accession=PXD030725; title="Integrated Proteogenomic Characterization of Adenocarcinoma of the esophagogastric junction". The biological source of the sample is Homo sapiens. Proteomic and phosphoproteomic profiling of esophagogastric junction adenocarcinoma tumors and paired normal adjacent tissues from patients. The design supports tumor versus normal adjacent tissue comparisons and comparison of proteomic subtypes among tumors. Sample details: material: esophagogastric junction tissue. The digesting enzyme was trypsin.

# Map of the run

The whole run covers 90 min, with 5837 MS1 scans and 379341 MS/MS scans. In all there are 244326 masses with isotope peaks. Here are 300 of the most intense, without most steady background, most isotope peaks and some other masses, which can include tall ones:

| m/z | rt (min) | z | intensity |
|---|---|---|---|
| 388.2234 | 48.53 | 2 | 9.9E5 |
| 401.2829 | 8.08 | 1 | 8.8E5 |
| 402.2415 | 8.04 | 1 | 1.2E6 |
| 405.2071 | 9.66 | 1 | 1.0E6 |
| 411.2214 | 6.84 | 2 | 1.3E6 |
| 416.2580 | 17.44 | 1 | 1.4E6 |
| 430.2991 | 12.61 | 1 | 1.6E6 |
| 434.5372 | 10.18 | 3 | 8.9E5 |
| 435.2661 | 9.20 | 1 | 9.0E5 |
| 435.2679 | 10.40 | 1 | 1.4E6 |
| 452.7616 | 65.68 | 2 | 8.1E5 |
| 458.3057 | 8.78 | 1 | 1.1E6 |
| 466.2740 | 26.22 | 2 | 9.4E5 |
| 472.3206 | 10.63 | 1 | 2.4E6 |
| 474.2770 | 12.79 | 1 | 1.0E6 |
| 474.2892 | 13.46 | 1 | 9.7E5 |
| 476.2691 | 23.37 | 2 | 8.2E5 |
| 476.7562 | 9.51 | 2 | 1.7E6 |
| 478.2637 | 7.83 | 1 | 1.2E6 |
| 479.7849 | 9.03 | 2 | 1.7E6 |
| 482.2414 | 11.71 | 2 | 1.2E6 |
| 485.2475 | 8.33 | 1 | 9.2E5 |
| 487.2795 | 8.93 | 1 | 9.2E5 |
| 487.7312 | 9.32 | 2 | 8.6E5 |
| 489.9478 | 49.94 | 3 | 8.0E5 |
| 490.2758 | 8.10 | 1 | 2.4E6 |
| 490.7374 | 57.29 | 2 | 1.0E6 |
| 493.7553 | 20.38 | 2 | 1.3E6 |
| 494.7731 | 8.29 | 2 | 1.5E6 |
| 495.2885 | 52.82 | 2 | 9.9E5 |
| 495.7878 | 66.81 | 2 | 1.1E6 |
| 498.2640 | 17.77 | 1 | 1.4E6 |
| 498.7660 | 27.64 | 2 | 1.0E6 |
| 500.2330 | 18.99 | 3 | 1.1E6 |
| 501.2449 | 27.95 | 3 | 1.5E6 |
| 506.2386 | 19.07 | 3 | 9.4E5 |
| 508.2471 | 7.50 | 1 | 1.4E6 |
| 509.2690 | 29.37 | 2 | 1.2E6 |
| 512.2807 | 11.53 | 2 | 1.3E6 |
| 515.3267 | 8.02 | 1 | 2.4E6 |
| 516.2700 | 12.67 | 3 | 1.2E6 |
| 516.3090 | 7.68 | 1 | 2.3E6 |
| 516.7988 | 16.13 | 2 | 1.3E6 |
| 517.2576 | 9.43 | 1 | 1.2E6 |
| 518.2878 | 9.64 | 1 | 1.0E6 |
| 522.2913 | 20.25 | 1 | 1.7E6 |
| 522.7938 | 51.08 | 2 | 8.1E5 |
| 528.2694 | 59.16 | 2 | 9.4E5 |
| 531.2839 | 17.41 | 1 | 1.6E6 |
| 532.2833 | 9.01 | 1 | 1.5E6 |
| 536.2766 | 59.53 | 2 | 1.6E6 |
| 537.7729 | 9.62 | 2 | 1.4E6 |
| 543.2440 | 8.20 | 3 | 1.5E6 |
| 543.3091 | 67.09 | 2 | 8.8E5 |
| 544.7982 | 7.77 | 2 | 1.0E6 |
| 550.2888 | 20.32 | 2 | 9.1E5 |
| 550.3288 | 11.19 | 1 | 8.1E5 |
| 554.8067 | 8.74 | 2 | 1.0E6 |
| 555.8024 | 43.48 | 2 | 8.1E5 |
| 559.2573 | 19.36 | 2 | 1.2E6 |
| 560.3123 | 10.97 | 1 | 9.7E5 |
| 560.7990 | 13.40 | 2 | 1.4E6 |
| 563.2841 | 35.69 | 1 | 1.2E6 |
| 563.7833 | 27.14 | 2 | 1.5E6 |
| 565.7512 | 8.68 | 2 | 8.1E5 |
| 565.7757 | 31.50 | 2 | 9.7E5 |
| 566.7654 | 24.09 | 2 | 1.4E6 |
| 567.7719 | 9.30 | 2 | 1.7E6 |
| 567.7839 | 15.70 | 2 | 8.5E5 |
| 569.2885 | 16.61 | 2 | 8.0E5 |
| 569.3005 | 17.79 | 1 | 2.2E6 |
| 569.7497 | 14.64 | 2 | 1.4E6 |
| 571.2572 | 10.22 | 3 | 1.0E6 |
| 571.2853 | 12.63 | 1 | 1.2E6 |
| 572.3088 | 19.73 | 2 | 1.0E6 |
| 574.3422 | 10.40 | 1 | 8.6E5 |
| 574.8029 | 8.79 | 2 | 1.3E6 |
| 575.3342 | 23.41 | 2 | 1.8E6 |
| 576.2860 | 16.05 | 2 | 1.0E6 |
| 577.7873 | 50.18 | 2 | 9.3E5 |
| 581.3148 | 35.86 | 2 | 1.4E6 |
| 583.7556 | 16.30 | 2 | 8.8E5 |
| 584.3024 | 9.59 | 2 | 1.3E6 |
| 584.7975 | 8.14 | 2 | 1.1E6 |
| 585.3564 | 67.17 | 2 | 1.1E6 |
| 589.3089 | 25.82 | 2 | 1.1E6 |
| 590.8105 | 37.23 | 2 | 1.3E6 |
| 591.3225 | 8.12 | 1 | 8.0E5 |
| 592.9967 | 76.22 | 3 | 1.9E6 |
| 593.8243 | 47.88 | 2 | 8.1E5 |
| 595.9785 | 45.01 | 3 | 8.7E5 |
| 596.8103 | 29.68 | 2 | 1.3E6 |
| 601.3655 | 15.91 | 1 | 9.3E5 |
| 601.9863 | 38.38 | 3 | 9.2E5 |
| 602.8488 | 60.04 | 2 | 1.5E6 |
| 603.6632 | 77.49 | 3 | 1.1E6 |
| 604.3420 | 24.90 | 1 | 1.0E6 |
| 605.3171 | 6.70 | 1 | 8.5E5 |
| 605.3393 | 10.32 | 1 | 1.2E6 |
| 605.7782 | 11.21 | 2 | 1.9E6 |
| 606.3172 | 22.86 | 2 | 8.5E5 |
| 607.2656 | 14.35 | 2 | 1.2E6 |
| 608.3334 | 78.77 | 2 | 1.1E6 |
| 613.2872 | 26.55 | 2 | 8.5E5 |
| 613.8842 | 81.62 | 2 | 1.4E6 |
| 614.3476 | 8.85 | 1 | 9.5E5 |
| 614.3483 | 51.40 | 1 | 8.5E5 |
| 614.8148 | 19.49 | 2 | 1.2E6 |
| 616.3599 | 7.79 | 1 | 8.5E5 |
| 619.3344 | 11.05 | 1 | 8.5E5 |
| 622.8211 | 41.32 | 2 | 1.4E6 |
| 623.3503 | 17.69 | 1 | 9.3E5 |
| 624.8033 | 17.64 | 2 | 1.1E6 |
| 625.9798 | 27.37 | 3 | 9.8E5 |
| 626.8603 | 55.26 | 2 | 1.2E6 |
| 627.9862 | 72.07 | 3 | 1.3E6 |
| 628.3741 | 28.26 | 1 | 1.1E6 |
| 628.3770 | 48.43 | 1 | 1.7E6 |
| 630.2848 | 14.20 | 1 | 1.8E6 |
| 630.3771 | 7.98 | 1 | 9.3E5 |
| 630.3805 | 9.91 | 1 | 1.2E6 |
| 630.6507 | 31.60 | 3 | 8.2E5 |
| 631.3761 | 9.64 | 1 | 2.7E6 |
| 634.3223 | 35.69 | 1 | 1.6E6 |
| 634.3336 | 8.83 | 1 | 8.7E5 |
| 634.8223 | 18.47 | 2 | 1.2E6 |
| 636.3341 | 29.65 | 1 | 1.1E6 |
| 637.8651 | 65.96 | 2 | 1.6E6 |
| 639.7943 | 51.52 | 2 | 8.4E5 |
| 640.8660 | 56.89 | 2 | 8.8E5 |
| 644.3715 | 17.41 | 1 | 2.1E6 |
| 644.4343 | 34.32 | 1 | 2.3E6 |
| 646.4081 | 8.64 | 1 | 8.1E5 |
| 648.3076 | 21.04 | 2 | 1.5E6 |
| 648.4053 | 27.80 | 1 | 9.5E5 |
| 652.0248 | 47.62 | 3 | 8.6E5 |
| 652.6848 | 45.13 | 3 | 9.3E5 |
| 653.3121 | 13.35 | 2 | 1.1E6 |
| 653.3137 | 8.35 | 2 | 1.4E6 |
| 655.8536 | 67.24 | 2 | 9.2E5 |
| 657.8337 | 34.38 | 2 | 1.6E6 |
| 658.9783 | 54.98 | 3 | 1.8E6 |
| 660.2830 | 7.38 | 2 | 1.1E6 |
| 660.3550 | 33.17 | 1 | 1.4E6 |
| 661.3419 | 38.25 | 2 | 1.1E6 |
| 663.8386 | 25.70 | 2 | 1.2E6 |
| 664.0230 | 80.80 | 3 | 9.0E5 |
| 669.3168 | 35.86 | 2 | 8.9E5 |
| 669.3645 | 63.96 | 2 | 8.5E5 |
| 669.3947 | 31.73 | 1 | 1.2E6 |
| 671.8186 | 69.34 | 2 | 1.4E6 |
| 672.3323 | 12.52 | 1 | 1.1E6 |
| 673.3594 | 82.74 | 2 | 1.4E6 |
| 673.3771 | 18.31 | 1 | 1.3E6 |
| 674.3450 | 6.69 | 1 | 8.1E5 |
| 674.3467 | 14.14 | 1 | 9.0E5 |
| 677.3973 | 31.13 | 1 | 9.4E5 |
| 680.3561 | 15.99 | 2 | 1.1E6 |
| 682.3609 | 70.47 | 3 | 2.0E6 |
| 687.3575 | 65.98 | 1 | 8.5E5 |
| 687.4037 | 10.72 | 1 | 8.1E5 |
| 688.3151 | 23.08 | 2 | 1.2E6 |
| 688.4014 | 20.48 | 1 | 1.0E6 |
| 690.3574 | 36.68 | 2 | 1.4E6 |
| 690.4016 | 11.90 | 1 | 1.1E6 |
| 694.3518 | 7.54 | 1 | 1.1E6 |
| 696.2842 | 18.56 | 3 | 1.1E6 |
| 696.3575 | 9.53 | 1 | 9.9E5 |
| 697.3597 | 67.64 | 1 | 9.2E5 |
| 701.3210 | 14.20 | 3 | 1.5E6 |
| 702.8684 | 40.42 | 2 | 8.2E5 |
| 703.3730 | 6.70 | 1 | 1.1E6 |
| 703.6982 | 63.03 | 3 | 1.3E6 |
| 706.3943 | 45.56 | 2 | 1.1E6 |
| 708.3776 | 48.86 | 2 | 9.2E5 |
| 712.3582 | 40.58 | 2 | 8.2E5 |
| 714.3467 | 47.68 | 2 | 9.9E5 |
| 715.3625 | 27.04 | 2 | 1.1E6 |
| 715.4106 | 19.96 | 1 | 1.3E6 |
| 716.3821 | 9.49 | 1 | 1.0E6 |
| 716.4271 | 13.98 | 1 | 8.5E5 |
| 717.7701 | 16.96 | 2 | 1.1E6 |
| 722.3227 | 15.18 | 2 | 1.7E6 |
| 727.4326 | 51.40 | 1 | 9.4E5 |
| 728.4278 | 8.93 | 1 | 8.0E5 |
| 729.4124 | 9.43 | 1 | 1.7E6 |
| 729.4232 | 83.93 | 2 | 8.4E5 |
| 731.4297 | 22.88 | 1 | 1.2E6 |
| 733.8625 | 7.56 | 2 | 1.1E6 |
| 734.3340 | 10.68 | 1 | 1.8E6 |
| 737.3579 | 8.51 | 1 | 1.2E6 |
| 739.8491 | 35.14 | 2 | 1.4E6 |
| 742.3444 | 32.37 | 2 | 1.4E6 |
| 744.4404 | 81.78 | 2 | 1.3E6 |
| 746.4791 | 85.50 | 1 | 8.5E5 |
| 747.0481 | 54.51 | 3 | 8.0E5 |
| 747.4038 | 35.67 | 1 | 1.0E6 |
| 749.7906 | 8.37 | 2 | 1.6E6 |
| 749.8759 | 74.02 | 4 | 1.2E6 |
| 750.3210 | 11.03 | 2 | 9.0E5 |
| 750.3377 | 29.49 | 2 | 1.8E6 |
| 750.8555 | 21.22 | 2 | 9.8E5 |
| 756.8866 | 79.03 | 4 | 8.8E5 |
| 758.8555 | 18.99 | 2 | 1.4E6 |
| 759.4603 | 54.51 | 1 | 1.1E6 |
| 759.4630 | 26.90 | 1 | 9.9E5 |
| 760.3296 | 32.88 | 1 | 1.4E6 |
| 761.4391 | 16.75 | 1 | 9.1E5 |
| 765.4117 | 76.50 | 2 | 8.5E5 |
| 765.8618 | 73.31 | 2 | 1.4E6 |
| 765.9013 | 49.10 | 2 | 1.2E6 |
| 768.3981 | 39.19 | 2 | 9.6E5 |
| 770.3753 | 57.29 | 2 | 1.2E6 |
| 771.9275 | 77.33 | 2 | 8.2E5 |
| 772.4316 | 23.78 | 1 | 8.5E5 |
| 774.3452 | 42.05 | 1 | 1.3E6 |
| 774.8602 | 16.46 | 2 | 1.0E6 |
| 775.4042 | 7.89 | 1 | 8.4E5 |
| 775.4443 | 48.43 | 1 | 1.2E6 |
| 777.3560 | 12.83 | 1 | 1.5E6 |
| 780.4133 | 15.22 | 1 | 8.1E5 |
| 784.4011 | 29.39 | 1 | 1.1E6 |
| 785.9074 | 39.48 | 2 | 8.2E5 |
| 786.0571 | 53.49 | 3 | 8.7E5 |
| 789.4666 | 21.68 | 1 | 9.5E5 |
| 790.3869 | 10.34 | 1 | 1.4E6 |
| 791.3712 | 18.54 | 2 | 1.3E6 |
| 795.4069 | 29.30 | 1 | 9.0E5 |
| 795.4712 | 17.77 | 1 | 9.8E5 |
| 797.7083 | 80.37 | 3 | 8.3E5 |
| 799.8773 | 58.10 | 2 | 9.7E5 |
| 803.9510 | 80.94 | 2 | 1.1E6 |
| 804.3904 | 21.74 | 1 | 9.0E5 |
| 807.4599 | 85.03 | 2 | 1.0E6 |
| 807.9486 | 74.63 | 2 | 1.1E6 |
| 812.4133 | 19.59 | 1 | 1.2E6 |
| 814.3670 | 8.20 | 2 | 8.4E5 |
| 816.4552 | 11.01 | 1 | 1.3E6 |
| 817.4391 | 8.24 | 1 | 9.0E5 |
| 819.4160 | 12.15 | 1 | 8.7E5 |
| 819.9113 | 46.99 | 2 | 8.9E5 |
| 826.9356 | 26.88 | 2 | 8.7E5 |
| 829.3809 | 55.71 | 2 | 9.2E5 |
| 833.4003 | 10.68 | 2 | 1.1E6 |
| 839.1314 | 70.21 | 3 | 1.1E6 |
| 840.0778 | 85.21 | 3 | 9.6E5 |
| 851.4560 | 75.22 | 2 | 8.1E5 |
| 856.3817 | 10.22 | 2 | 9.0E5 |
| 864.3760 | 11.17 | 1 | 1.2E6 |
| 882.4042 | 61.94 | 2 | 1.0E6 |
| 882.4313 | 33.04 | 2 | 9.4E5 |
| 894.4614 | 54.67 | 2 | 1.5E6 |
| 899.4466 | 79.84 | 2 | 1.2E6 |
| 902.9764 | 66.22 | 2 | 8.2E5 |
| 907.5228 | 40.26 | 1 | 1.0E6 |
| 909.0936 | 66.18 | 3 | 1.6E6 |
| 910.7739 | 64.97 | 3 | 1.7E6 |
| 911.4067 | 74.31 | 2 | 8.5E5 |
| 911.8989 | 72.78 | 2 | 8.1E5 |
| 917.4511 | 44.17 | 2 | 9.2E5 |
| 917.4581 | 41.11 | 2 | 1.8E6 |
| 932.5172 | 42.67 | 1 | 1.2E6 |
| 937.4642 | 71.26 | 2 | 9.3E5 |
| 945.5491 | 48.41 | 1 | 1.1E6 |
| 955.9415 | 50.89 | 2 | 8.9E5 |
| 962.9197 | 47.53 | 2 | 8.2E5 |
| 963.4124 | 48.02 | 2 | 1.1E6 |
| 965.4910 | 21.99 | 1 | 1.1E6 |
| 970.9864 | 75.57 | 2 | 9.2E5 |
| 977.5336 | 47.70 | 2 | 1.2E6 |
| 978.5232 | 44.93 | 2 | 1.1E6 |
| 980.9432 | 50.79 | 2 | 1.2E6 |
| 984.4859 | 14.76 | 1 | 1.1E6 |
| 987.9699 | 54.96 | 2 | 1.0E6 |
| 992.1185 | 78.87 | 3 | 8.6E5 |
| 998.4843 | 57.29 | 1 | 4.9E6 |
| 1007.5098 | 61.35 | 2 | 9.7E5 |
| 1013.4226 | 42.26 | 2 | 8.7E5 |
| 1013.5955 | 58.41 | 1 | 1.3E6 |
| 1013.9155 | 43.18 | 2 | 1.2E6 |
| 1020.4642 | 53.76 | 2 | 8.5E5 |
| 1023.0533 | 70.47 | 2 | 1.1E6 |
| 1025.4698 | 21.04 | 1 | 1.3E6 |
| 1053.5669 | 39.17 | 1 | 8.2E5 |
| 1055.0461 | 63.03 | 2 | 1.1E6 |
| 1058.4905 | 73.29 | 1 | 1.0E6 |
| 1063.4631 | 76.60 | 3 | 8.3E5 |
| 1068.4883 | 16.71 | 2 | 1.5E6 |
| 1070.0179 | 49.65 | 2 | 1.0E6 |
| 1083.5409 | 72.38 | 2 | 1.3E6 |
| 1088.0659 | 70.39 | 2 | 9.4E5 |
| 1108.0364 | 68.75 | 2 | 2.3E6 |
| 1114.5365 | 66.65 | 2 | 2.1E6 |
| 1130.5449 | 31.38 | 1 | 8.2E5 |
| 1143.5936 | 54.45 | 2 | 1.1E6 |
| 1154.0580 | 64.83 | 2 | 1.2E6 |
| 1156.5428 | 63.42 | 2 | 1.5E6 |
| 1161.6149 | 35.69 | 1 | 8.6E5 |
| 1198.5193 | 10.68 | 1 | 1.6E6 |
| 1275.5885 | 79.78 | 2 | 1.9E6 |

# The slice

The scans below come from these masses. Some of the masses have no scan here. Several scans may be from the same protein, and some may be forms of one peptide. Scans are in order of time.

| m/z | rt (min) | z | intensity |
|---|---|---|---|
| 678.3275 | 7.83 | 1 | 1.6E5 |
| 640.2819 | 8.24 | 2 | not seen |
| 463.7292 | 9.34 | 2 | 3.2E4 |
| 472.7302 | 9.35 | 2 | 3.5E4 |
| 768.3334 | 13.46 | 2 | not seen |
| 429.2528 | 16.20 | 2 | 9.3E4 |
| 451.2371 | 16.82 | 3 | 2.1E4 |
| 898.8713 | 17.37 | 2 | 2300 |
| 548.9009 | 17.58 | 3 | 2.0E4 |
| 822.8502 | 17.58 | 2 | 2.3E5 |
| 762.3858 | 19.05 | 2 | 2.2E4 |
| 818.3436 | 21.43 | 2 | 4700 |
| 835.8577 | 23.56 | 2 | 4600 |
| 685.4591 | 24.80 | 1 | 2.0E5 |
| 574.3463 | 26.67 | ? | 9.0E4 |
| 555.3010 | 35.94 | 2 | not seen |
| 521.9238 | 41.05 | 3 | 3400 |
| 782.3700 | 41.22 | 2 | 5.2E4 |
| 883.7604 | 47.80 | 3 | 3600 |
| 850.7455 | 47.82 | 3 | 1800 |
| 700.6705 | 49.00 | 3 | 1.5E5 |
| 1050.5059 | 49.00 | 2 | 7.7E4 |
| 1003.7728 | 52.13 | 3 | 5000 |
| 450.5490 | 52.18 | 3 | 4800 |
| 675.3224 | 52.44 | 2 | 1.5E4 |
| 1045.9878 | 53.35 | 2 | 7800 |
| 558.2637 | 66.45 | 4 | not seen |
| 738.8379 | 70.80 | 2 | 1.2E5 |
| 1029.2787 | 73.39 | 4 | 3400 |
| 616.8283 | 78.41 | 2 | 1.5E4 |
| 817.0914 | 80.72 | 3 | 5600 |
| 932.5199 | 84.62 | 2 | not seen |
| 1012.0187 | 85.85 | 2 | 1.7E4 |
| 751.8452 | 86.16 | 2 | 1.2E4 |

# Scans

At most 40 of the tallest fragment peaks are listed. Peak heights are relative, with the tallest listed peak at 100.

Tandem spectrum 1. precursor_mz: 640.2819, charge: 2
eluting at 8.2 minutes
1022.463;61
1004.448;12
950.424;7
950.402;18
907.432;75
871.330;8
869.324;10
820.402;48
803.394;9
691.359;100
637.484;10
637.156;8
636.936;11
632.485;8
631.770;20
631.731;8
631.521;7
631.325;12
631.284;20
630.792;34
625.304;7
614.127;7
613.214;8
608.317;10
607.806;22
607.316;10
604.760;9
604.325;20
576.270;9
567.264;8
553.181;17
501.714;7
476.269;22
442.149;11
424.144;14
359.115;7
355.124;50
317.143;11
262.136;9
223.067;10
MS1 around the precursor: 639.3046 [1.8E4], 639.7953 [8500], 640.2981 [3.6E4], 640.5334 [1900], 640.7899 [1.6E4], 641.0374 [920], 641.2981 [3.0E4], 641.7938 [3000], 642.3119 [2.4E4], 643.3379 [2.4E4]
Putative peptide: EQDSESQTLDK, 0.99
Peak identities: 262.14 = y2, 476.27 = y4, 604.33 = y5, 691.36 = y6, 820.40 = y7, 907.43 = y8, 1022.46 = y9, 1004.45 = y9-18, 355.12 = b3-18, 442.15 = b4-18, 631.28 = prec-18^2+, 631.77 = prec-17^2+, 317.14 = internal SQT

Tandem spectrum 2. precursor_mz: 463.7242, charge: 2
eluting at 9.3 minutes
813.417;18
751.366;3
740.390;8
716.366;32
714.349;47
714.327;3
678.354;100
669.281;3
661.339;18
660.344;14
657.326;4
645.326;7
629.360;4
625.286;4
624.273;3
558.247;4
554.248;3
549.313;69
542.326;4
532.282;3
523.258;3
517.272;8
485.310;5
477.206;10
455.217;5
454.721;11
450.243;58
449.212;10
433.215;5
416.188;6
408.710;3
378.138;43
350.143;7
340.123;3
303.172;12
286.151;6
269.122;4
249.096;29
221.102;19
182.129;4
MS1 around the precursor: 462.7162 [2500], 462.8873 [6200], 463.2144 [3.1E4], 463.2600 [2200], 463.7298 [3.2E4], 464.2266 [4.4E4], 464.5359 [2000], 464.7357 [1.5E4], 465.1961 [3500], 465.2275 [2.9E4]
Putative peptide: [-18.0106]-EHEVFQR, 0.70
Peak identities: 303.17 = y2, 450.24 = y3, 549.31 = y4, 678.35 = y5, 249.10 = b2, 378.14 = b3, 477.21 = b4, 624.27 = b5, 286.15 = y2-17, 433.22 = y3-17, 532.28 = y4-17, 660.34 = y5-18, 221.10 = a2, 350.14 = a3, 449.21 = a4, 454.72 = prec-18^2+

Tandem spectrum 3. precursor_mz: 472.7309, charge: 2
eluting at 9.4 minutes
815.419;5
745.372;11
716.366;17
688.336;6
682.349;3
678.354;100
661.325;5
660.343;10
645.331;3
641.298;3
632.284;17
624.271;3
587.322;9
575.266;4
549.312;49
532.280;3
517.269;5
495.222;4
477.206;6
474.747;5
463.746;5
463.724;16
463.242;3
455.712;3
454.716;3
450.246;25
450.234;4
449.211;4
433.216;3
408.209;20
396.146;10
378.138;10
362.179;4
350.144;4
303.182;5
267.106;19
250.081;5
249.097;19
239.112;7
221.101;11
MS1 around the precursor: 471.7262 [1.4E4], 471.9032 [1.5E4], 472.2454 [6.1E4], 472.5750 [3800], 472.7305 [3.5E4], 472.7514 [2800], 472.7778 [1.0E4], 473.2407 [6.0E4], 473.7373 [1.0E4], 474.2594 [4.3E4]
Putative peptide: EHEVFQR, 0.99
Peak identities: 303.18 = y2, 450.25 = y3, 549.31 = y4, 678.35 = y5, 815.42 = y6, 408.21 = y6^2+, 267.11 = b2, 396.15 = b3, 495.22 = b4, 433.22 = y3-17, 532.28 = y4-17, 660.34 = y5-18, 661.33 = y5-17, 249.10 = b2-18, 378.14 = b3-18, 477.21 = b4-18, 624.27 = b5-18, 239.11 = a2, 463.72 = prec-18^2+

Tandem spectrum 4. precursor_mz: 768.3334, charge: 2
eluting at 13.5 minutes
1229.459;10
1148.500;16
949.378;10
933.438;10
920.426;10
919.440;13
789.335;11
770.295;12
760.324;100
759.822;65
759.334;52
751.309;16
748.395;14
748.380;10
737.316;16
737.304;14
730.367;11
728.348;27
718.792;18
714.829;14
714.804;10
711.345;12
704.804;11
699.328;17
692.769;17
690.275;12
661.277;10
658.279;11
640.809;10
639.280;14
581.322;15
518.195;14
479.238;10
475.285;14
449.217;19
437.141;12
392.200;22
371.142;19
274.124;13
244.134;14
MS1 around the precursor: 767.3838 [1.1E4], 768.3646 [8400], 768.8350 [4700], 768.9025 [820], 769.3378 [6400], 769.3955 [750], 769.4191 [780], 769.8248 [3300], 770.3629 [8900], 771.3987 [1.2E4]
Putative peptide: no reliable match

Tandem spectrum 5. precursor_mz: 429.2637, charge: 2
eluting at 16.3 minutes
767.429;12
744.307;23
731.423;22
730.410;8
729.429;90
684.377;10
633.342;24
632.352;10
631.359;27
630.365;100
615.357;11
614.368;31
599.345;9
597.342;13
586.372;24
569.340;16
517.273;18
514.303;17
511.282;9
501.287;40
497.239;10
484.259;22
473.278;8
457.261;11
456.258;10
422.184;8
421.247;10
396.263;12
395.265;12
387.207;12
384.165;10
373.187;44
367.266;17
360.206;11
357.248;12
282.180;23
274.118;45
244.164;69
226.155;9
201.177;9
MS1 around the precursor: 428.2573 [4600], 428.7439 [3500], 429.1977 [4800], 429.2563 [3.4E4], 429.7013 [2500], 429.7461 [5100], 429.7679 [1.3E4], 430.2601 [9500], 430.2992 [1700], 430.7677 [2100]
Putative peptide: KVIC[+57.0215]IPK, 0.99
Peak identities: 244.16 = y2, 357.25 = y3, 517.27 = y4, 630.37 = y5, 729.43 = y6, 501.29 = b4, 614.37 = b5, 226.16 = y2-18, 484.26 = b4-17, 597.34 = b5-17, 586.37 = a5, 274.12 = internal IC[+57.0215], 373.19 = internal VIC[+57.0215], 387.21 = internal IC[+57.0215]I

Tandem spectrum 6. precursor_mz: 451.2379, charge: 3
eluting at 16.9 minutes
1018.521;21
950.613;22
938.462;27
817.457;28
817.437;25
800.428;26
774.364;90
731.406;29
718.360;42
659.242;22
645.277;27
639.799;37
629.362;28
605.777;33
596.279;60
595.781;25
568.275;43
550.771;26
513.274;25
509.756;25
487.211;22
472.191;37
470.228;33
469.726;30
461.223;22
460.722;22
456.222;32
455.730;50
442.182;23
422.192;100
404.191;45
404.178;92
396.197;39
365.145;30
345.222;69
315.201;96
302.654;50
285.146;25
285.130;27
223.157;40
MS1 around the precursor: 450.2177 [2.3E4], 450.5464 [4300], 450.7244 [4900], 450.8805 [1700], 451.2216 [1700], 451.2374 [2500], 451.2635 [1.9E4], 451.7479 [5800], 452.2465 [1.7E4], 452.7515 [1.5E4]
Putative peptide: HFHLSTSQVPAK, 0.99
Peak identities: 315.20 = y3, 629.36 = y6, 817.44 = y8, 285.13 = b2, 422.19 = b3, 469.73 = b8^2+, 404.18 = b3-18, 302.65 = b5-18^2+, 460.72 = b8-18^2+, 461.22 = b8-18^2+ isotope, 470.23 = b8^2+ isotope

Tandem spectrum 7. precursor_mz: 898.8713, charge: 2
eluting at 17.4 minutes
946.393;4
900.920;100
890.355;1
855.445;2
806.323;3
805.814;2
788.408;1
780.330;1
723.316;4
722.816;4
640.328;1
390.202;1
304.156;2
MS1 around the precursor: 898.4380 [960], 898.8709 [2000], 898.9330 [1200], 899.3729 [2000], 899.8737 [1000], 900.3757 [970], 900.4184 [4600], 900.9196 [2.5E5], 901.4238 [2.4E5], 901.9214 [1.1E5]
Putative peptide: SVC[+57.0215]SDC[+57.0215]NGEGEVINEK, 0.60
Peak identities: 390.20 = y3, 788.41 = y7, 805.81 = y14^2+, 890.36 = prec-17^2+, 806.32 = y14^2+ isotope

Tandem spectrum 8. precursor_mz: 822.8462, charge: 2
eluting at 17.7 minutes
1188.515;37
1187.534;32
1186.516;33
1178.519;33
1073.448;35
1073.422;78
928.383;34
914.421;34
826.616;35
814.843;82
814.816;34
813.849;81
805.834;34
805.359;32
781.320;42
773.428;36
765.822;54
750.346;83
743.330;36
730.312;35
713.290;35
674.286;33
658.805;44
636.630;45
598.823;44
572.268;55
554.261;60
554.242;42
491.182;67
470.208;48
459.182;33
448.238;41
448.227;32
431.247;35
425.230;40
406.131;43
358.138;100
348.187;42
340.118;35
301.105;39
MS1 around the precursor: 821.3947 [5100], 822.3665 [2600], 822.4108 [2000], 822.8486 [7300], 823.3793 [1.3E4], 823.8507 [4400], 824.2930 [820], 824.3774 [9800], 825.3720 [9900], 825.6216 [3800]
Putative peptide: NADGTIC[+57.0215]YDSTHYK, 0.90
Peak identities: 750.35 = y6, 1073.45 = y8, 1186.52 = y9, 730.31 = y12^2+, 765.82 = y13^2+, 358.14 = b4, 459.18 = b5, 572.27 = b6, 554.26 = b6-18, 813.85 = prec-18^2+

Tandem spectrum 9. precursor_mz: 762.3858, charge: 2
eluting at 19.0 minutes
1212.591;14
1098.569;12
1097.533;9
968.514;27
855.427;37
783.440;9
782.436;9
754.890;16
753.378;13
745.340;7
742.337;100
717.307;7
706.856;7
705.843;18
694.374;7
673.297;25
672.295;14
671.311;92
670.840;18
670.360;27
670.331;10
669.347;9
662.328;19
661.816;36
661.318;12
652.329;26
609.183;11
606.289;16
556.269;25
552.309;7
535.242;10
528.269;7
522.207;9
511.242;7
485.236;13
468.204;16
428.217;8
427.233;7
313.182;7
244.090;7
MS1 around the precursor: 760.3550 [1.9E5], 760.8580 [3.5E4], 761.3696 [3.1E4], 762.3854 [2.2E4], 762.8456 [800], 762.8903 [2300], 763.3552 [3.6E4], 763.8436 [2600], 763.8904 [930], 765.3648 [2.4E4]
Putative peptide: LAQNELIAHC[+57.0215]QAR, 0.99
Peak identities: 671.31 = y5, 742.34 = y6, 855.43 = y7, 428.22 = y7^2+, 968.51 = y8, 1097.53 = y9, 606.29 = y10^2+, 670.33 = y11^2+, 705.84 = y12^2+, 313.18 = b3, 427.23 = b4, 556.27 = b5, 669.35 = b6, 782.44 = b7, 661.32 = y11-18^2+, 661.82 = y11-17^2+, 652.33 = b6-17, 753.38 = prec-18^2+, 244.09 = internal NE, 485.24 = internal QNEL, 783.44 = b7 isotope

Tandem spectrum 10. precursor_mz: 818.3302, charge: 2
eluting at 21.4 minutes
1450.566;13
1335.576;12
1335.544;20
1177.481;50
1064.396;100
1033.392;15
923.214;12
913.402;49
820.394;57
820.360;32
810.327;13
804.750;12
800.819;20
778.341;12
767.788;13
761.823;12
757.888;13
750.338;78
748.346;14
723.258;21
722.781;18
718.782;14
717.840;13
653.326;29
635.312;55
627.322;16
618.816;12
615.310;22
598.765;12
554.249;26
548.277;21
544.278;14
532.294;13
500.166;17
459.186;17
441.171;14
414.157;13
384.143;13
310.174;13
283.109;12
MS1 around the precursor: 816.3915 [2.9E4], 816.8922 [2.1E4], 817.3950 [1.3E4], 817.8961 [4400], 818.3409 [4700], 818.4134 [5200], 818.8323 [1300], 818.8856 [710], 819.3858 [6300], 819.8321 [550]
Relative to scan 8, the neutral mass is about 9.03 Da lighter. The peaks in common include scan 8's b5 and y6. Shifted by that mass: that scan's y8 to 1064.40, y9 to 1177.48.
Putative peptide: NADGTIC[+47.9847]YDSTHYK, 0.90
Peak identities: 310.17 = y2, 548.28 = y4, 635.31 = y5, 750.34 = y6, 913.40 = y7, 1064.40 = y8, 1177.48 = y9, 1335.54 = y11, 1450.57 = y12, 459.19 = b5, 723.26 = b7, 441.17 = b5-18, 554.25 = b6-18

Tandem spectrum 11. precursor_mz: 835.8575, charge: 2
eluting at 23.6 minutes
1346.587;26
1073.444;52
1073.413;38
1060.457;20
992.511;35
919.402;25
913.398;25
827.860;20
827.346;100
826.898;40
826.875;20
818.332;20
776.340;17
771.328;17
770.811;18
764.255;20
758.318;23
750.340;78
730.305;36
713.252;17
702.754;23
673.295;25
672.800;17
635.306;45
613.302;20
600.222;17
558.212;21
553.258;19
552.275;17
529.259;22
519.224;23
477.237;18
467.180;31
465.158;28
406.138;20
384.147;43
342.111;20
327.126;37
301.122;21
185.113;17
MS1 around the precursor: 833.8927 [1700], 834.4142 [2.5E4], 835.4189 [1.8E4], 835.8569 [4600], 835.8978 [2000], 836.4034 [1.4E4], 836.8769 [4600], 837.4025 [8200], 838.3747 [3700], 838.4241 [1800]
Against scan 8, the neutral mass is about 26.02 Da heavier. The peaks in common include scan 8's y6, y8 and y12^2+.
Putative peptide: [+26.0157]-NADGTIC[+57.0215]YDSTHYK, 0.90
Peak identities: 635.31 = y5, 750.34 = y6, 913.40 = y7, 1073.44 = y8, 672.80 = y11^2+, 730.31 = y12^2+, 327.13 = b3, 384.15 = b4, 758.32 = b7, 467.18 = b5-18, 827.35 = prec-17^2+

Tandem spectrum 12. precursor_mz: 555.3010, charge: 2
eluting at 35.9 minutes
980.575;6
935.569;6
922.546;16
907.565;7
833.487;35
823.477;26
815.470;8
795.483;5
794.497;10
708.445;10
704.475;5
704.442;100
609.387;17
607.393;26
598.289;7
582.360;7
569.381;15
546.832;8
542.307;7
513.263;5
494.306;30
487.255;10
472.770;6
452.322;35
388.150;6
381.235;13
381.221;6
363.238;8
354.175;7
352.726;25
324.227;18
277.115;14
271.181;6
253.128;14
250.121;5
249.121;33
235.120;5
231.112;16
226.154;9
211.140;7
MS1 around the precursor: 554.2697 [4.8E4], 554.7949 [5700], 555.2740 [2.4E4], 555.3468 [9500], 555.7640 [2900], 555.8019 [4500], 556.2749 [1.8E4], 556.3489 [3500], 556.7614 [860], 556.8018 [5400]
Putative peptide: EFEPLLKPH, 0.99
Peak identities: 253.13 = y2, 381.22 = y3, 494.31 = y4, 607.39 = y5, 704.44 = y6, 352.73 = y6^2+, 833.49 = y7, 277.12 = b2, 235.12 = y2-18, 815.47 = y7-18, 388.15 = b3-18, 598.29 = b5-18, 249.12 = a2, 226.15 = internal KP, 324.23 = internal PLL, 452.32 = internal PLLK, 487.26 = internal FEPL

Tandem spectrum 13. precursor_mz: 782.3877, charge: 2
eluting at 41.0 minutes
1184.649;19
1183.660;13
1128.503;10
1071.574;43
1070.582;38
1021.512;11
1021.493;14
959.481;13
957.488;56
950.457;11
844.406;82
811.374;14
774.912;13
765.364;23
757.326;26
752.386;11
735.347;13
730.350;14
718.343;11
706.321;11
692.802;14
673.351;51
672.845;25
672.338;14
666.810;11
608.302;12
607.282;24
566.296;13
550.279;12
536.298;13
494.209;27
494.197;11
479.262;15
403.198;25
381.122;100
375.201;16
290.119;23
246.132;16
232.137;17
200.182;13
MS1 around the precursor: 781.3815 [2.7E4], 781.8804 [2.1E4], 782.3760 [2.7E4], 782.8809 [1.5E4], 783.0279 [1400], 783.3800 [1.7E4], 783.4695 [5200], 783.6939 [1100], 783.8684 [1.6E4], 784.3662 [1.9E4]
Putative peptide: GYC[+57.0215]LIINNHNFAK, 0.99
Peak identities: 479.26 = y4, 730.35 = y6, 844.41 = y7, 957.49 = y8, 1070.58 = y9, 1183.66 = y10, 672.34 = y11^2+, 381.12 = b3, 494.21 = b4, 607.28 = b5

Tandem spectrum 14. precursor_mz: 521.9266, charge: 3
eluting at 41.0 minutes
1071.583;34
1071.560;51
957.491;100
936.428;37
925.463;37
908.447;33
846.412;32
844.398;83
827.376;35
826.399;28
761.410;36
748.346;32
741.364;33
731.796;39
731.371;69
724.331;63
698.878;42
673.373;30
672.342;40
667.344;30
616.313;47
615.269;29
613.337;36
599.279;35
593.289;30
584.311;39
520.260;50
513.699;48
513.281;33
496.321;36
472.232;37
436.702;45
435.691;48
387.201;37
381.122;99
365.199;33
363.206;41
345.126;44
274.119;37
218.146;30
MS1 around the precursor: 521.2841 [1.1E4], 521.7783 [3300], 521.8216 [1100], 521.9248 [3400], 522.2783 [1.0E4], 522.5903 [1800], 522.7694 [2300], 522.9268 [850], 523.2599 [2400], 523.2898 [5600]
Same neutral mass as scan 13, at another charge and at about the same time. Recurring here: scan 13's b3, y7, y8 and y11^2+.
Putative peptide: GYC[+57.0215]LIINNHNFAK, 0.99
Peak identities: 218.15 = y2, 616.31 = y5, 844.40 = y7, 957.49 = y8, 672.34 = y11^2+, 381.12 = b3, 599.28 = y5-17, 827.38 = y7-17, 387.20 = internal C[+57.0215]LI

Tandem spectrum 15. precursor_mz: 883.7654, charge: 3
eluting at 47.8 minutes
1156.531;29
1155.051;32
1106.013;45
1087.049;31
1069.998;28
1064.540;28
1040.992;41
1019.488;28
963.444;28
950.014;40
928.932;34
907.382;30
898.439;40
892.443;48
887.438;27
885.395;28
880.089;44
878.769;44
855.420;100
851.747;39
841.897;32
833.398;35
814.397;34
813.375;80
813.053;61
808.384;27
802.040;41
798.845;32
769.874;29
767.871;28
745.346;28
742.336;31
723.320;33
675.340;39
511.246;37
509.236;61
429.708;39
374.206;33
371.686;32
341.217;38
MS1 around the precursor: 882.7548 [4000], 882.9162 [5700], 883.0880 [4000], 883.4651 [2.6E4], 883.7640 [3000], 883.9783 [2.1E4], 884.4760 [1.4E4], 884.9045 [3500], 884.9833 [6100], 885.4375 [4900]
Putative peptide: VLQVEC[+57.0215]HPYLAQNELIAHC[+57.0215]QAR, 0.60
Peak identities: 742.34 = y6, 855.42 = y7, 892.44 = y15^2+, 1040.99 = y17^2+, 1155.05 = y19^2+, 813.05 = y20^3+, 341.22 = b3, 767.87 = b13-18^2+, 374.21 = internal PYL

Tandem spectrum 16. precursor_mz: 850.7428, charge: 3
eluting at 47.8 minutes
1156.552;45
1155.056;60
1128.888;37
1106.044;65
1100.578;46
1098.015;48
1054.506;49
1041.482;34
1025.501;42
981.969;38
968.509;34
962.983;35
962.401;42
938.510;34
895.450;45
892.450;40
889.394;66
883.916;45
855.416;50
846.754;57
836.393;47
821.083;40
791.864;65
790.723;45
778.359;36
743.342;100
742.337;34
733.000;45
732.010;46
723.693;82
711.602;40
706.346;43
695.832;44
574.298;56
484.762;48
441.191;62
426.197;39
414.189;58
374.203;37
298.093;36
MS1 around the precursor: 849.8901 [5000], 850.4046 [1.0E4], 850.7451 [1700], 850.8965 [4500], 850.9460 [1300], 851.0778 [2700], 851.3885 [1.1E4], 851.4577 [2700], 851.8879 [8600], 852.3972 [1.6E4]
Compared with scan 9, the neutral mass is about 1026.45 Da heavier. Recurring here: that scan's y6, y7 and y8.
Putative peptide: LQVEC[+57.0215]HPYLAQNELIAHC[+57.0215]QAR, 0.80
Peak identities: 742.34 = y6, 855.42 = y7, 968.51 = y8, 484.76 = y8^2+, 892.45 = y15^2+, 1155.06 = y19^2+, 791.86 = b13^2+

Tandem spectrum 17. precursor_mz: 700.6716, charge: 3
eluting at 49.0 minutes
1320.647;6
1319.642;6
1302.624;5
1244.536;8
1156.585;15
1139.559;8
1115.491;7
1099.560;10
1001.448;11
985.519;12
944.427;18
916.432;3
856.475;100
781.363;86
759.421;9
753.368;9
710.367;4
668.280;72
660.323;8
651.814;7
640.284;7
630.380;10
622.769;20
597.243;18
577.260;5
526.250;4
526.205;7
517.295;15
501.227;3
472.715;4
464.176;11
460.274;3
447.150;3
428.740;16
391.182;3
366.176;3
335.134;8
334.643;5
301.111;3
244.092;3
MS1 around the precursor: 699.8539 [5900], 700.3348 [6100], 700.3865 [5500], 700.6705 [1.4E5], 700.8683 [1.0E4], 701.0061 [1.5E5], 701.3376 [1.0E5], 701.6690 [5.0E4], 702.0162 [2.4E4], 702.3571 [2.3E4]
Putative peptide: HIDC[+57.0215]AAIYGNEPEIGEALK, 0.99
Peak identities: 460.27 = y4, 517.30 = y5, 630.38 = y6, 759.42 = y7, 856.48 = y8, 428.74 = y8^2+, 985.52 = y9, 1099.56 = y10, 1156.59 = y11, 1319.64 = y12, 660.32 = y12^2+, 366.18 = b3, 526.21 = b4, 597.24 = b5, 668.28 = b6, 334.64 = b6^2+, 781.36 = b7, 391.18 = b7^2+, 944.43 = b8, 472.72 = b8^2+, 1001.45 = b9, 501.23 = b9^2+, 1115.49 = b10, 1244.54 = b11, 622.77 = b11^2+, 1139.56 = y11-17, 1302.62 = y12-17, 651.81 = y12-17^2+, 916.43 = y17-18^2+, 640.28 = a6, 753.37 = a7, 244.09 = internal NE, 301.11 = internal GNE, 335.13 = internal YGN, 464.18 = internal YGNE, 526.25 = internal PEIGE, 1320.65 = y12 isotope

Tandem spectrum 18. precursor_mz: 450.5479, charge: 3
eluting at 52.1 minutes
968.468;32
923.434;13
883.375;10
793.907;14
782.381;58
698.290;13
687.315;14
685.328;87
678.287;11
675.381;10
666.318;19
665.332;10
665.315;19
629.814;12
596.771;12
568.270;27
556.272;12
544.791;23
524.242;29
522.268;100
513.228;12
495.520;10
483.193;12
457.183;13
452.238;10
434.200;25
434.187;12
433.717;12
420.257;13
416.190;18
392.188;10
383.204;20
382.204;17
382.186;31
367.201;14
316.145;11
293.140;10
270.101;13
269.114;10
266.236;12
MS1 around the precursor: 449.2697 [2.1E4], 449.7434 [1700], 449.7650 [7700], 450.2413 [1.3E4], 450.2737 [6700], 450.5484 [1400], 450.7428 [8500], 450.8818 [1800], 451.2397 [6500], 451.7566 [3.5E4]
Putative peptide: LMHWPYAFER, 0.70
Peak identities: 522.27 = y4, 685.33 = y5, 782.38 = y6, 968.47 = y7, 382.19 = b3, 568.27 = b4, 665.32 = b5, 434.20 = y3-17

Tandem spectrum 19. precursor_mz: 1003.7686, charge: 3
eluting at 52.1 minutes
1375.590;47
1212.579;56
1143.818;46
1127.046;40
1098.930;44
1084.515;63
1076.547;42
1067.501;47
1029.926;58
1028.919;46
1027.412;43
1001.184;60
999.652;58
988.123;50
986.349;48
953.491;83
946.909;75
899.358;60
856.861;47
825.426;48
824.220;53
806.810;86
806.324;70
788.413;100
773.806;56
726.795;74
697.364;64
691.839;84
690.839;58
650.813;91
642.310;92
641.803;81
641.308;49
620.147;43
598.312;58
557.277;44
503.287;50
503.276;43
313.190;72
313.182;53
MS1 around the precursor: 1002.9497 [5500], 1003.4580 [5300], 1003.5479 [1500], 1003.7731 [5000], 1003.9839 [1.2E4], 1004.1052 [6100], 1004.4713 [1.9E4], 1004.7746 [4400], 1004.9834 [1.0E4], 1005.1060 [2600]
Putative peptide: QLAPGMVQQMQSVC[+57.0215]SDC[+57.0215]N[+0.9840]GEGEVINEK, 0.70
Peak identities: 503.29 = y4, 788.41 = y7, 806.32 = y14^2+, 899.36 = y16^2+, 1028.92 = y18^2+, 313.19 = b3, 598.31 = b6, 697.36 = b7, 825.43 = b8, 953.49 = b9, 1084.52 = b10, 1212.58 = b11, 1375.59 = y25-18^2+, 1067.50 = b10-17, 641.31 = internal PGMVQQ

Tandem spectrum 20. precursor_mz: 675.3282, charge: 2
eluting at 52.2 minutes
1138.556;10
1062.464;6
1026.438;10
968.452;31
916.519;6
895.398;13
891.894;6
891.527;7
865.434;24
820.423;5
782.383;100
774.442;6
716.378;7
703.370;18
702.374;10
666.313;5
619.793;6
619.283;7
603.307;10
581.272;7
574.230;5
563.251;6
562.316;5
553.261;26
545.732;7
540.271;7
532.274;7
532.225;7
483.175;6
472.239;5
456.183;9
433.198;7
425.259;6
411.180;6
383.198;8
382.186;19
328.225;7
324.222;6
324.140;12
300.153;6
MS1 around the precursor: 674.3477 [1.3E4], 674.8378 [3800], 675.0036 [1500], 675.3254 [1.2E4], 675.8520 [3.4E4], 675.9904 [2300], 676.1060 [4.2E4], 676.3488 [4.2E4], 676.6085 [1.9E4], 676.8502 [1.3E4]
Putative peptide: LMHWPYAFER, 0.55
Peak identities: 782.38 = y6, 968.45 = y7, 553.26 = y8^2+, 382.19 = b3, 666.31 = prec-18^2+

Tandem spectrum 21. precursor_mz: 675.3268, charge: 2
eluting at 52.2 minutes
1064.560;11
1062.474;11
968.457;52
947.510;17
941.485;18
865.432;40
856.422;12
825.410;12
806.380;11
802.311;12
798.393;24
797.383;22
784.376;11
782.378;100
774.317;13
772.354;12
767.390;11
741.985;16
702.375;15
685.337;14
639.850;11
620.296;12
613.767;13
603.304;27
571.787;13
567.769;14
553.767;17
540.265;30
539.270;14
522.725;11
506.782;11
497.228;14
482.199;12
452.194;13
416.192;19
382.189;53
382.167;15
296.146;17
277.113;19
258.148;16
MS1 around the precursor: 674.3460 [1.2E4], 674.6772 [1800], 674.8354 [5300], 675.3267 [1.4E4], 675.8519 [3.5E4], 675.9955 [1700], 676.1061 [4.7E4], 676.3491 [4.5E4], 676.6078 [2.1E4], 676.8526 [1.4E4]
Putative peptide: LMHWPYAFER, 0.50
Peak identities: 685.34 = y5, 782.38 = y6, 968.46 = y7, 382.19 = b3

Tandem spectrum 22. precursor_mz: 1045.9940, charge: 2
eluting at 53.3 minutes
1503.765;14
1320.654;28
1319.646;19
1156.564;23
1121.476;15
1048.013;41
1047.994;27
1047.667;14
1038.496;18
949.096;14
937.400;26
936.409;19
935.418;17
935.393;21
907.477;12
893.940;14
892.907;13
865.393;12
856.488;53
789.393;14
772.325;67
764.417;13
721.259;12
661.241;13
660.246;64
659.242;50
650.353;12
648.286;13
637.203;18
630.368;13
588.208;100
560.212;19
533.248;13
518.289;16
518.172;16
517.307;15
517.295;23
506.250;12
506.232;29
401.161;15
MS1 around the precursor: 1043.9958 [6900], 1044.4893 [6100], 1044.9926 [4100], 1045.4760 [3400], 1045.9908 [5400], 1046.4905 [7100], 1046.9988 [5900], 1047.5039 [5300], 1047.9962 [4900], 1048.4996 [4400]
Putative peptide: HIDC[+47.9847]AAIYGNEPEIGEALK, 0.35
Peak identities: 517.30 = y5, 856.49 = y8, 1156.56 = y11, 1319.65 = y12, 1503.77 = y14, 588.21 = b5, 659.24 = b6, 772.33 = b7, 935.39 = b8, 560.21 = a5, 1320.65 = y12 isotope

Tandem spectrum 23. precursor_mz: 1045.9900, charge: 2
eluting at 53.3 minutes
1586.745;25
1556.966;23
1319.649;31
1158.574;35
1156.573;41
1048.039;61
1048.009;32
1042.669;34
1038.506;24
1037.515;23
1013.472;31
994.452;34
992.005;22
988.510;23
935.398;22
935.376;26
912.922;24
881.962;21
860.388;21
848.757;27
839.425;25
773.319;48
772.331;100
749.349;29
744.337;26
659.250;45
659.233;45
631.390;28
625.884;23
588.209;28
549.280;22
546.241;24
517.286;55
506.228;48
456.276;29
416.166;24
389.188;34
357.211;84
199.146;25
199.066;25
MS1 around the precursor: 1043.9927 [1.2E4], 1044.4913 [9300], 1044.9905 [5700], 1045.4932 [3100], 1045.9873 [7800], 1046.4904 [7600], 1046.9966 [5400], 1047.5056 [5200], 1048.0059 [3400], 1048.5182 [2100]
Putative peptide: HIDC[+47.9847]AAIYGNEPEIGEALK, 0.35
Peak identities: 1156.57 = y11, 1319.65 = y12, 588.21 = b5, 659.25 = b6, 772.33 = b7, 935.40 = b8, 744.34 = a7

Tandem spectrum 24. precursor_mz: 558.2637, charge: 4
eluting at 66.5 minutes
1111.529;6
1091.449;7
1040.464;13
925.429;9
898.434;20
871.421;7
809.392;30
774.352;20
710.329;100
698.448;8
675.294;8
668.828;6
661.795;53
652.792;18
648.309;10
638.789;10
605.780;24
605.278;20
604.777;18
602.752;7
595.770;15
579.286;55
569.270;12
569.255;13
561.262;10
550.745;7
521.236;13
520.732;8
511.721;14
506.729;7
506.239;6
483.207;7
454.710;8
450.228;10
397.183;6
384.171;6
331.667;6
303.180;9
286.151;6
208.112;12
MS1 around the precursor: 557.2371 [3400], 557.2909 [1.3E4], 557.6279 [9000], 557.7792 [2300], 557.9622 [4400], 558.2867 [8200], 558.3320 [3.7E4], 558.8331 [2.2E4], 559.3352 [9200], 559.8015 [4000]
Putative peptide: EHNFFHLDPANVVMFEQR, 0.99
Peak identities: 303.18 = y2, 579.29 = y4, 710.33 = y5, 809.39 = y6, 675.29 = b5, 925.43 = b7, 1040.46 = b8, 520.73 = b8^2+, 569.26 = b9^2+, 604.78 = b10^2+, 661.80 = b11^2+, 286.15 = y2-17, 454.71 = b7-17^2+, 511.72 = b8-18^2+, 595.77 = b10-18^2+, 652.79 = b11-18^2+, 605.28 = b10^2+ isotope, 605.78 = b10^2+ 2nd isotope

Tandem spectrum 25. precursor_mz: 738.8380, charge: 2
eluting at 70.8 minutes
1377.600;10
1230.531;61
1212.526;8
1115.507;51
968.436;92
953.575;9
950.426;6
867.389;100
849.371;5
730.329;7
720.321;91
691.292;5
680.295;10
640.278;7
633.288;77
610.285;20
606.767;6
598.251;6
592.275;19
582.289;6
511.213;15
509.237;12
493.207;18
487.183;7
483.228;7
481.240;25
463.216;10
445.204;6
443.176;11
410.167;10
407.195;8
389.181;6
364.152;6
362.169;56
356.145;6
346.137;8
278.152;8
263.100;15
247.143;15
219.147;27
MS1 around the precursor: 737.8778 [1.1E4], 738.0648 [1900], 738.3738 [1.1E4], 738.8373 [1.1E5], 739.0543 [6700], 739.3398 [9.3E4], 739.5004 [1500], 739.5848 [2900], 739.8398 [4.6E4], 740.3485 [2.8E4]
Putative peptide: VFDFTFSPEEMK, 0.99
Peak identities: 278.15 = y2, 407.20 = y3, 633.29 = y5, 720.32 = y6, 867.39 = y7, 968.44 = y8, 1115.51 = y9, 1230.53 = y10, 1377.60 = y11, 247.14 = b2, 362.17 = b3, 509.24 = b4, 610.29 = b5, 389.18 = y3-18, 849.37 = y7-18, 950.43 = y8-18, 1212.53 = y10-18, 606.77 = y10-18^2+, 680.30 = y11-18^2+, 592.28 = b5-18, 219.15 = a2, 481.24 = a4, 582.29 = a5, 730.33 = prec-17^2+, 263.10 = internal FD, 346.14 = internal DFT-18, 356.15 = internal PEE, 364.15 = internal DFT, 410.17 = internal FDF, 443.18 = internal SPEE, 487.18 = internal PEEM, 511.21 = internal FDFT

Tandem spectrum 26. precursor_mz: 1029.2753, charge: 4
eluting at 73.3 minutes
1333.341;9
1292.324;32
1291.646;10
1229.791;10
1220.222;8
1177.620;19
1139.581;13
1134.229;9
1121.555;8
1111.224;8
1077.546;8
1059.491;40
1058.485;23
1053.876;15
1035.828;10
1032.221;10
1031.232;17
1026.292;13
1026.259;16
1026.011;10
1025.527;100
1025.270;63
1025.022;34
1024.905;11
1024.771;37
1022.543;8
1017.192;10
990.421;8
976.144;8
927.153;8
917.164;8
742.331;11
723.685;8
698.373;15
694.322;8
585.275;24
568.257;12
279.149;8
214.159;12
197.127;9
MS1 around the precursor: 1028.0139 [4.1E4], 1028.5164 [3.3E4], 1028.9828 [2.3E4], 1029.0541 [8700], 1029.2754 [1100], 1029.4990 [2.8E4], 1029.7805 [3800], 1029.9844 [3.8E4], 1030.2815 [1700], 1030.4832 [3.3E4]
Putative peptide: QIDDILSVASVRPAVLQVEC[+57.0215]HPYLAQNELIAHC[+57.0215]QAR, 0.60
Peak identities: 742.33 = y6, 694.32 = y17^3+, 1053.88 = y27^3+, 1077.55 = y28^3+, 1139.58 = y30^3+, 1291.65 = y34^3+, 698.37 = b6, 568.26 = b5-17, 1025.53 = b10-17, 214.16 = a2, 1024.77 = prec-18^4+, 1025.02 = prec-17^4+, 1025.27 = prec-17^4+ isotope

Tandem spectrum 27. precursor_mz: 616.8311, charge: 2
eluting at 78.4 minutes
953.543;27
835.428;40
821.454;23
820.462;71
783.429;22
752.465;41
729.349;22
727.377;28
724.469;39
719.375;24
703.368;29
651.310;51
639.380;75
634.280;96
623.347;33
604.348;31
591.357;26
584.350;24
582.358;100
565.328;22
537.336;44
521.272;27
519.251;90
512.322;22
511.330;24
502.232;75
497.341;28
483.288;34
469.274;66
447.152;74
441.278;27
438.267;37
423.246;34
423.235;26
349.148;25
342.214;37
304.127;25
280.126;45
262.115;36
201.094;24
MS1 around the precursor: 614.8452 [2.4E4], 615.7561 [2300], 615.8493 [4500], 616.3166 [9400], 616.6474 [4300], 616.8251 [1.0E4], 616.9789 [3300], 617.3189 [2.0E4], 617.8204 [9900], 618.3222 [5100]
Putative peptide: GLVQALGLSNFN, 0.99
Peak identities: 280.13 = y2, 651.31 = y6, 835.43 = y8, 469.27 = b5, 582.36 = b6, 639.38 = b7, 752.47 = b8, 953.54 = b10, 634.28 = y6-17, 565.33 = b6-17, 441.28 = a5, 724.47 = a8, 349.15 = internal SNF

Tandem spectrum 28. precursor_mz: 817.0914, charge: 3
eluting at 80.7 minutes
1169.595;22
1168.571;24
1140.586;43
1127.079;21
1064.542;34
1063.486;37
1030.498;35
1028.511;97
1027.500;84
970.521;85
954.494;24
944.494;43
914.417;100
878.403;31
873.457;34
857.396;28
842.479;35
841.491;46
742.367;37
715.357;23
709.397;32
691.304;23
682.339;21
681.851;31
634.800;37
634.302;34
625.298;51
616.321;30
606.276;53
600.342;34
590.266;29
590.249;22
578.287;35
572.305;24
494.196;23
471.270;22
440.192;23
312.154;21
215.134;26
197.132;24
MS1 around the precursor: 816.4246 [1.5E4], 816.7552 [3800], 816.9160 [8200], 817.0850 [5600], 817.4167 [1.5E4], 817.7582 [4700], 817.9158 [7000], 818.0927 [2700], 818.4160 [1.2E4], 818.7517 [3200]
Putative peptide: [+26.0157]-IGDYVQQHGGVSLVEQLLQDPK, 0.30
Peak identities: 600.34 = y5, 841.49 = y7, 970.52 = y8, 1127.08 = y20^2+, 197.13 = b2, 312.15 = b3, 634.30 = b12^2+, 1063.49 = b10-18, 625.30 = b12-18^2+, 681.85 = b13-18^2+, 682.34 = b13-17^2+, 634.80 = b12^2+ isotope

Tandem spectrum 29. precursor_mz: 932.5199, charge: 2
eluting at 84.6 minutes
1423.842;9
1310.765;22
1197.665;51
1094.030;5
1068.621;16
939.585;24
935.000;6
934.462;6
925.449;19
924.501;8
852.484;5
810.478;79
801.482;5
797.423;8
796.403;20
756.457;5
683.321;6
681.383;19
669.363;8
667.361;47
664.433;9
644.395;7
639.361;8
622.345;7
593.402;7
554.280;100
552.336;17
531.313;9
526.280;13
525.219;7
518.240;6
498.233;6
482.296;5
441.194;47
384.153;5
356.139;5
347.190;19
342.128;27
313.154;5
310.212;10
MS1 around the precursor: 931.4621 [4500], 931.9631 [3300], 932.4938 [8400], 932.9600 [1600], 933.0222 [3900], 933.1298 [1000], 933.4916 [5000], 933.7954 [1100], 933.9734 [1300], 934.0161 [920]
Putative peptide: DEPVLLEEPVVLALAEK, 0.99
Peak identities: 347.19 = y3, 531.31 = y5, 644.40 = y6, 939.59 = y9, 1068.62 = y10, 1197.67 = y11, 1310.77 = y12, 1423.84 = y13, 810.48 = y15^2+, 342.13 = b3, 441.19 = b4, 554.28 = b5, 667.36 = b6, 796.40 = b7, 925.45 = b8, 801.48 = y15-18^2+, 310.21 = internal PVL, 552.34 = internal PVLLE, 593.40 = internal PVVLAL, 681.38 = internal PVLLEE

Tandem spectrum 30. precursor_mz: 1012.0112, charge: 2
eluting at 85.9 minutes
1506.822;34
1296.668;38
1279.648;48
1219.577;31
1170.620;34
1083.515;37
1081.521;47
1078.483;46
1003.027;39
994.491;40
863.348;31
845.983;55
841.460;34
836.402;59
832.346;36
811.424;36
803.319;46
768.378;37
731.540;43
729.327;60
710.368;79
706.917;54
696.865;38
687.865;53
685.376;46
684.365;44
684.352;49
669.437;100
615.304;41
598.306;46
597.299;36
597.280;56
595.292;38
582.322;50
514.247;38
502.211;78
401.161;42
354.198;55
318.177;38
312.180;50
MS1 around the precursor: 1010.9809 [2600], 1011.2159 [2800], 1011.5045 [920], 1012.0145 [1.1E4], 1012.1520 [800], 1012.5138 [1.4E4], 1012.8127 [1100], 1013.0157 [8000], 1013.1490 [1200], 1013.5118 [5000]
Putative peptide: GDDILTILTEVNYEVSNK, 0.90
Peak identities: 1081.52 = y9, 401.16 = b4, 514.25 = b5, 615.30 = b6, 841.46 = b8, 1170.62 = b11, 597.28 = b6-18, 710.37 = b7-18, 1003.03 = prec-18^2+

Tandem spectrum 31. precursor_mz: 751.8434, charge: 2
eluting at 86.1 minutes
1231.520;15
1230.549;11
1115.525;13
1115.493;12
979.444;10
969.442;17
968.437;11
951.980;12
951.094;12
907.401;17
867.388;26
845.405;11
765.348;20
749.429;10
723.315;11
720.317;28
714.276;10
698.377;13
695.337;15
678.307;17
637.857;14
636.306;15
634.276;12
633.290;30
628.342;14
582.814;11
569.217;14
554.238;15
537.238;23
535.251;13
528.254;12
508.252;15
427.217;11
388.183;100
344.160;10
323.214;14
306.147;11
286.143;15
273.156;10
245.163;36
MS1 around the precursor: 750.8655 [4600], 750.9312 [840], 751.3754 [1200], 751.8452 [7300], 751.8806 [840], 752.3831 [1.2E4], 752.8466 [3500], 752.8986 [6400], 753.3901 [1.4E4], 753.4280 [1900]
Relative to scan 25, the neutral mass is about 26.01 Da heavier. Shared peaks include that scan's y5, y6, y7, y8, y9 and y10. Moved by the same mass: scan 25's b2 to 273.16, b3 to 388.18, b4 to 535.25, b5 to 636.31.
Putative peptide: [+26.0157]-VFDFTFSPEEMK, 0.90
Peak identities: 633.29 = y5, 720.32 = y6, 867.39 = y7, 968.44 = y8, 1115.49 = y9, 1230.55 = y10, 273.16 = b2, 388.18 = b3, 535.25 = b4, 636.31 = b5, 765.35 = b6-18, 245.16 = a2

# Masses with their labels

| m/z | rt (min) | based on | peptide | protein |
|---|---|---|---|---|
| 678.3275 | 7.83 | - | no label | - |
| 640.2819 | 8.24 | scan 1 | EQDSESQTLDK | CASP8 |
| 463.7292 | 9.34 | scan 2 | [-18.0106]-EHEVFQR (uncertain) | DNAJA2, if the peptide is right |
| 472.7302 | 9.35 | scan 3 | EHEVFQR | DNAJA2 |
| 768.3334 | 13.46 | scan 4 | no label | - |
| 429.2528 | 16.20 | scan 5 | KVIC[+57.0215]IPK | AKR1A1 |
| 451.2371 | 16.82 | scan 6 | HFHLSTSQVPAK | CRAT |
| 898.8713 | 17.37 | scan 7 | SVC[+57.0215]SDC[+57.0215]NGEGEVINEK (uncertain) | DNAJA2, if the peptide is right |
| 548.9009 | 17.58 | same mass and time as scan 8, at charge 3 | NADGTIC[+57.0215]YDSTHYK | AKR1A1 |
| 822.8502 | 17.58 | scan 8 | NADGTIC[+57.0215]YDSTHYK | AKR1A1 |
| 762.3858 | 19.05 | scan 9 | LAQNELIAHC[+57.0215]QAR | AKR1A1 |
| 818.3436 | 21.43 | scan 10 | NADGTIC[+47.9847]YDSTHYK | AKR1A1 |
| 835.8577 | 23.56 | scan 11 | [+26.0157]-NADGTIC[+57.0215]YDSTHYK | AKR1A1 |
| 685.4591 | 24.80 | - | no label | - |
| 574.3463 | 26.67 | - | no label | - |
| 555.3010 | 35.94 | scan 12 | EFEPLLKPH | UAP1L1 |
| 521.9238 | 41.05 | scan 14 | GYC[+57.0215]LIINNHNFAK | CASP8 |
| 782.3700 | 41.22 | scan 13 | GYC[+57.0215]LIINNHNFAK | CASP8 |
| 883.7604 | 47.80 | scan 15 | VLQVEC[+57.0215]HPYLAQNELIAHC[+57.0215]QAR (uncertain) | AKR1A1, if the peptide is right |
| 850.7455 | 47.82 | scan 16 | LQVEC[+57.0215]HPYLAQNELIAHC[+57.0215]QAR (uncertain) | AKR1A1, if the peptide is right |
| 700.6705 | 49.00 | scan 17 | HIDC[+57.0215]AAIYGNEPEIGEALK | AKR1A1 |
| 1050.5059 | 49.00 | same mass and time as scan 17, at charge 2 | HIDC[+57.0215]AAIYGNEPEIGEALK | AKR1A1 |
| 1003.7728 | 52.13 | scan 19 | QLAPGMVQQMQSVC[+57.0215]SDC[+57.0215]N[+0.9840]GEGEVINEK (uncertain) | DNAJA2, if the peptide is right |
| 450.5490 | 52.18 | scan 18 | LMHWPYAFER (uncertain) | AKR1A1, if the peptide is right |
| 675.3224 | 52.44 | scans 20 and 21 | LMHWPYAFER (uncertain) | AKR1A1, if the peptide is right |
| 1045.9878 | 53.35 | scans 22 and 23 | HIDC[+47.9847]AAIYGNEPEIGEALK (only a guess) | AKR1A1, if the peptide is right |
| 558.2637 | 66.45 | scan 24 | EHNFFHLDPANVVMFEQR | UAP1L1 |
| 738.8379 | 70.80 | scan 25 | VFDFTFSPEEMK | AKR1A1 |
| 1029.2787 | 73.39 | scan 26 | QIDDILSVASVRPAVLQVEC[+57.0215]HPYLAQNELIAHC[+57.0215]QAR (uncertain) | AKR1A1, if the peptide is right |
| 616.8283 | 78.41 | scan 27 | GLVQALGLSNFN | AKR1A1 |
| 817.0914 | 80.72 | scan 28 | [+26.0157]-IGDYVQQHGGVSLVEQLLQDPK (only a guess) | HARS1, if the peptide is right |
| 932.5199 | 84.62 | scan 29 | DEPVLLEEPVVLALAEK | AKR1A1 |
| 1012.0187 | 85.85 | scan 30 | GDDILTILTEVNYEVSNK | CASP8 |
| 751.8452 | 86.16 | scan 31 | [+26.0157]-VFDFTFSPEEMK | AKR1A1 |

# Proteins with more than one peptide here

- Scans 1, 13, 14 and 30: 3 peptides of Caspase-8 (CASP8, Q14790). These scans cover residues 214-224, 234-246 and 436-453 of its 479 residues.
- Scans 5, 8, 9, 10, 11, 17, 25, 27, 29 and 31: 7 peptides of Aldo-keto reductase family 1 member A1 (AKR1A1, P14550). These scans cover residues 43-61, 128-141, 154-165, 191-203, 224-240, 257-263 and 276-287 of its 325 residues. Scans 15, 16, 18, 20, 21, 22, 23 and 26 may belong here too.
- Scans 12 and 24: 2 peptides of UDP-N-acetylhexosamine pyrophosphorylase-like protein 1 (UAP1L1, Q3KQV9). These scans cover residues 183-200 and 347-355 of its 507 residues.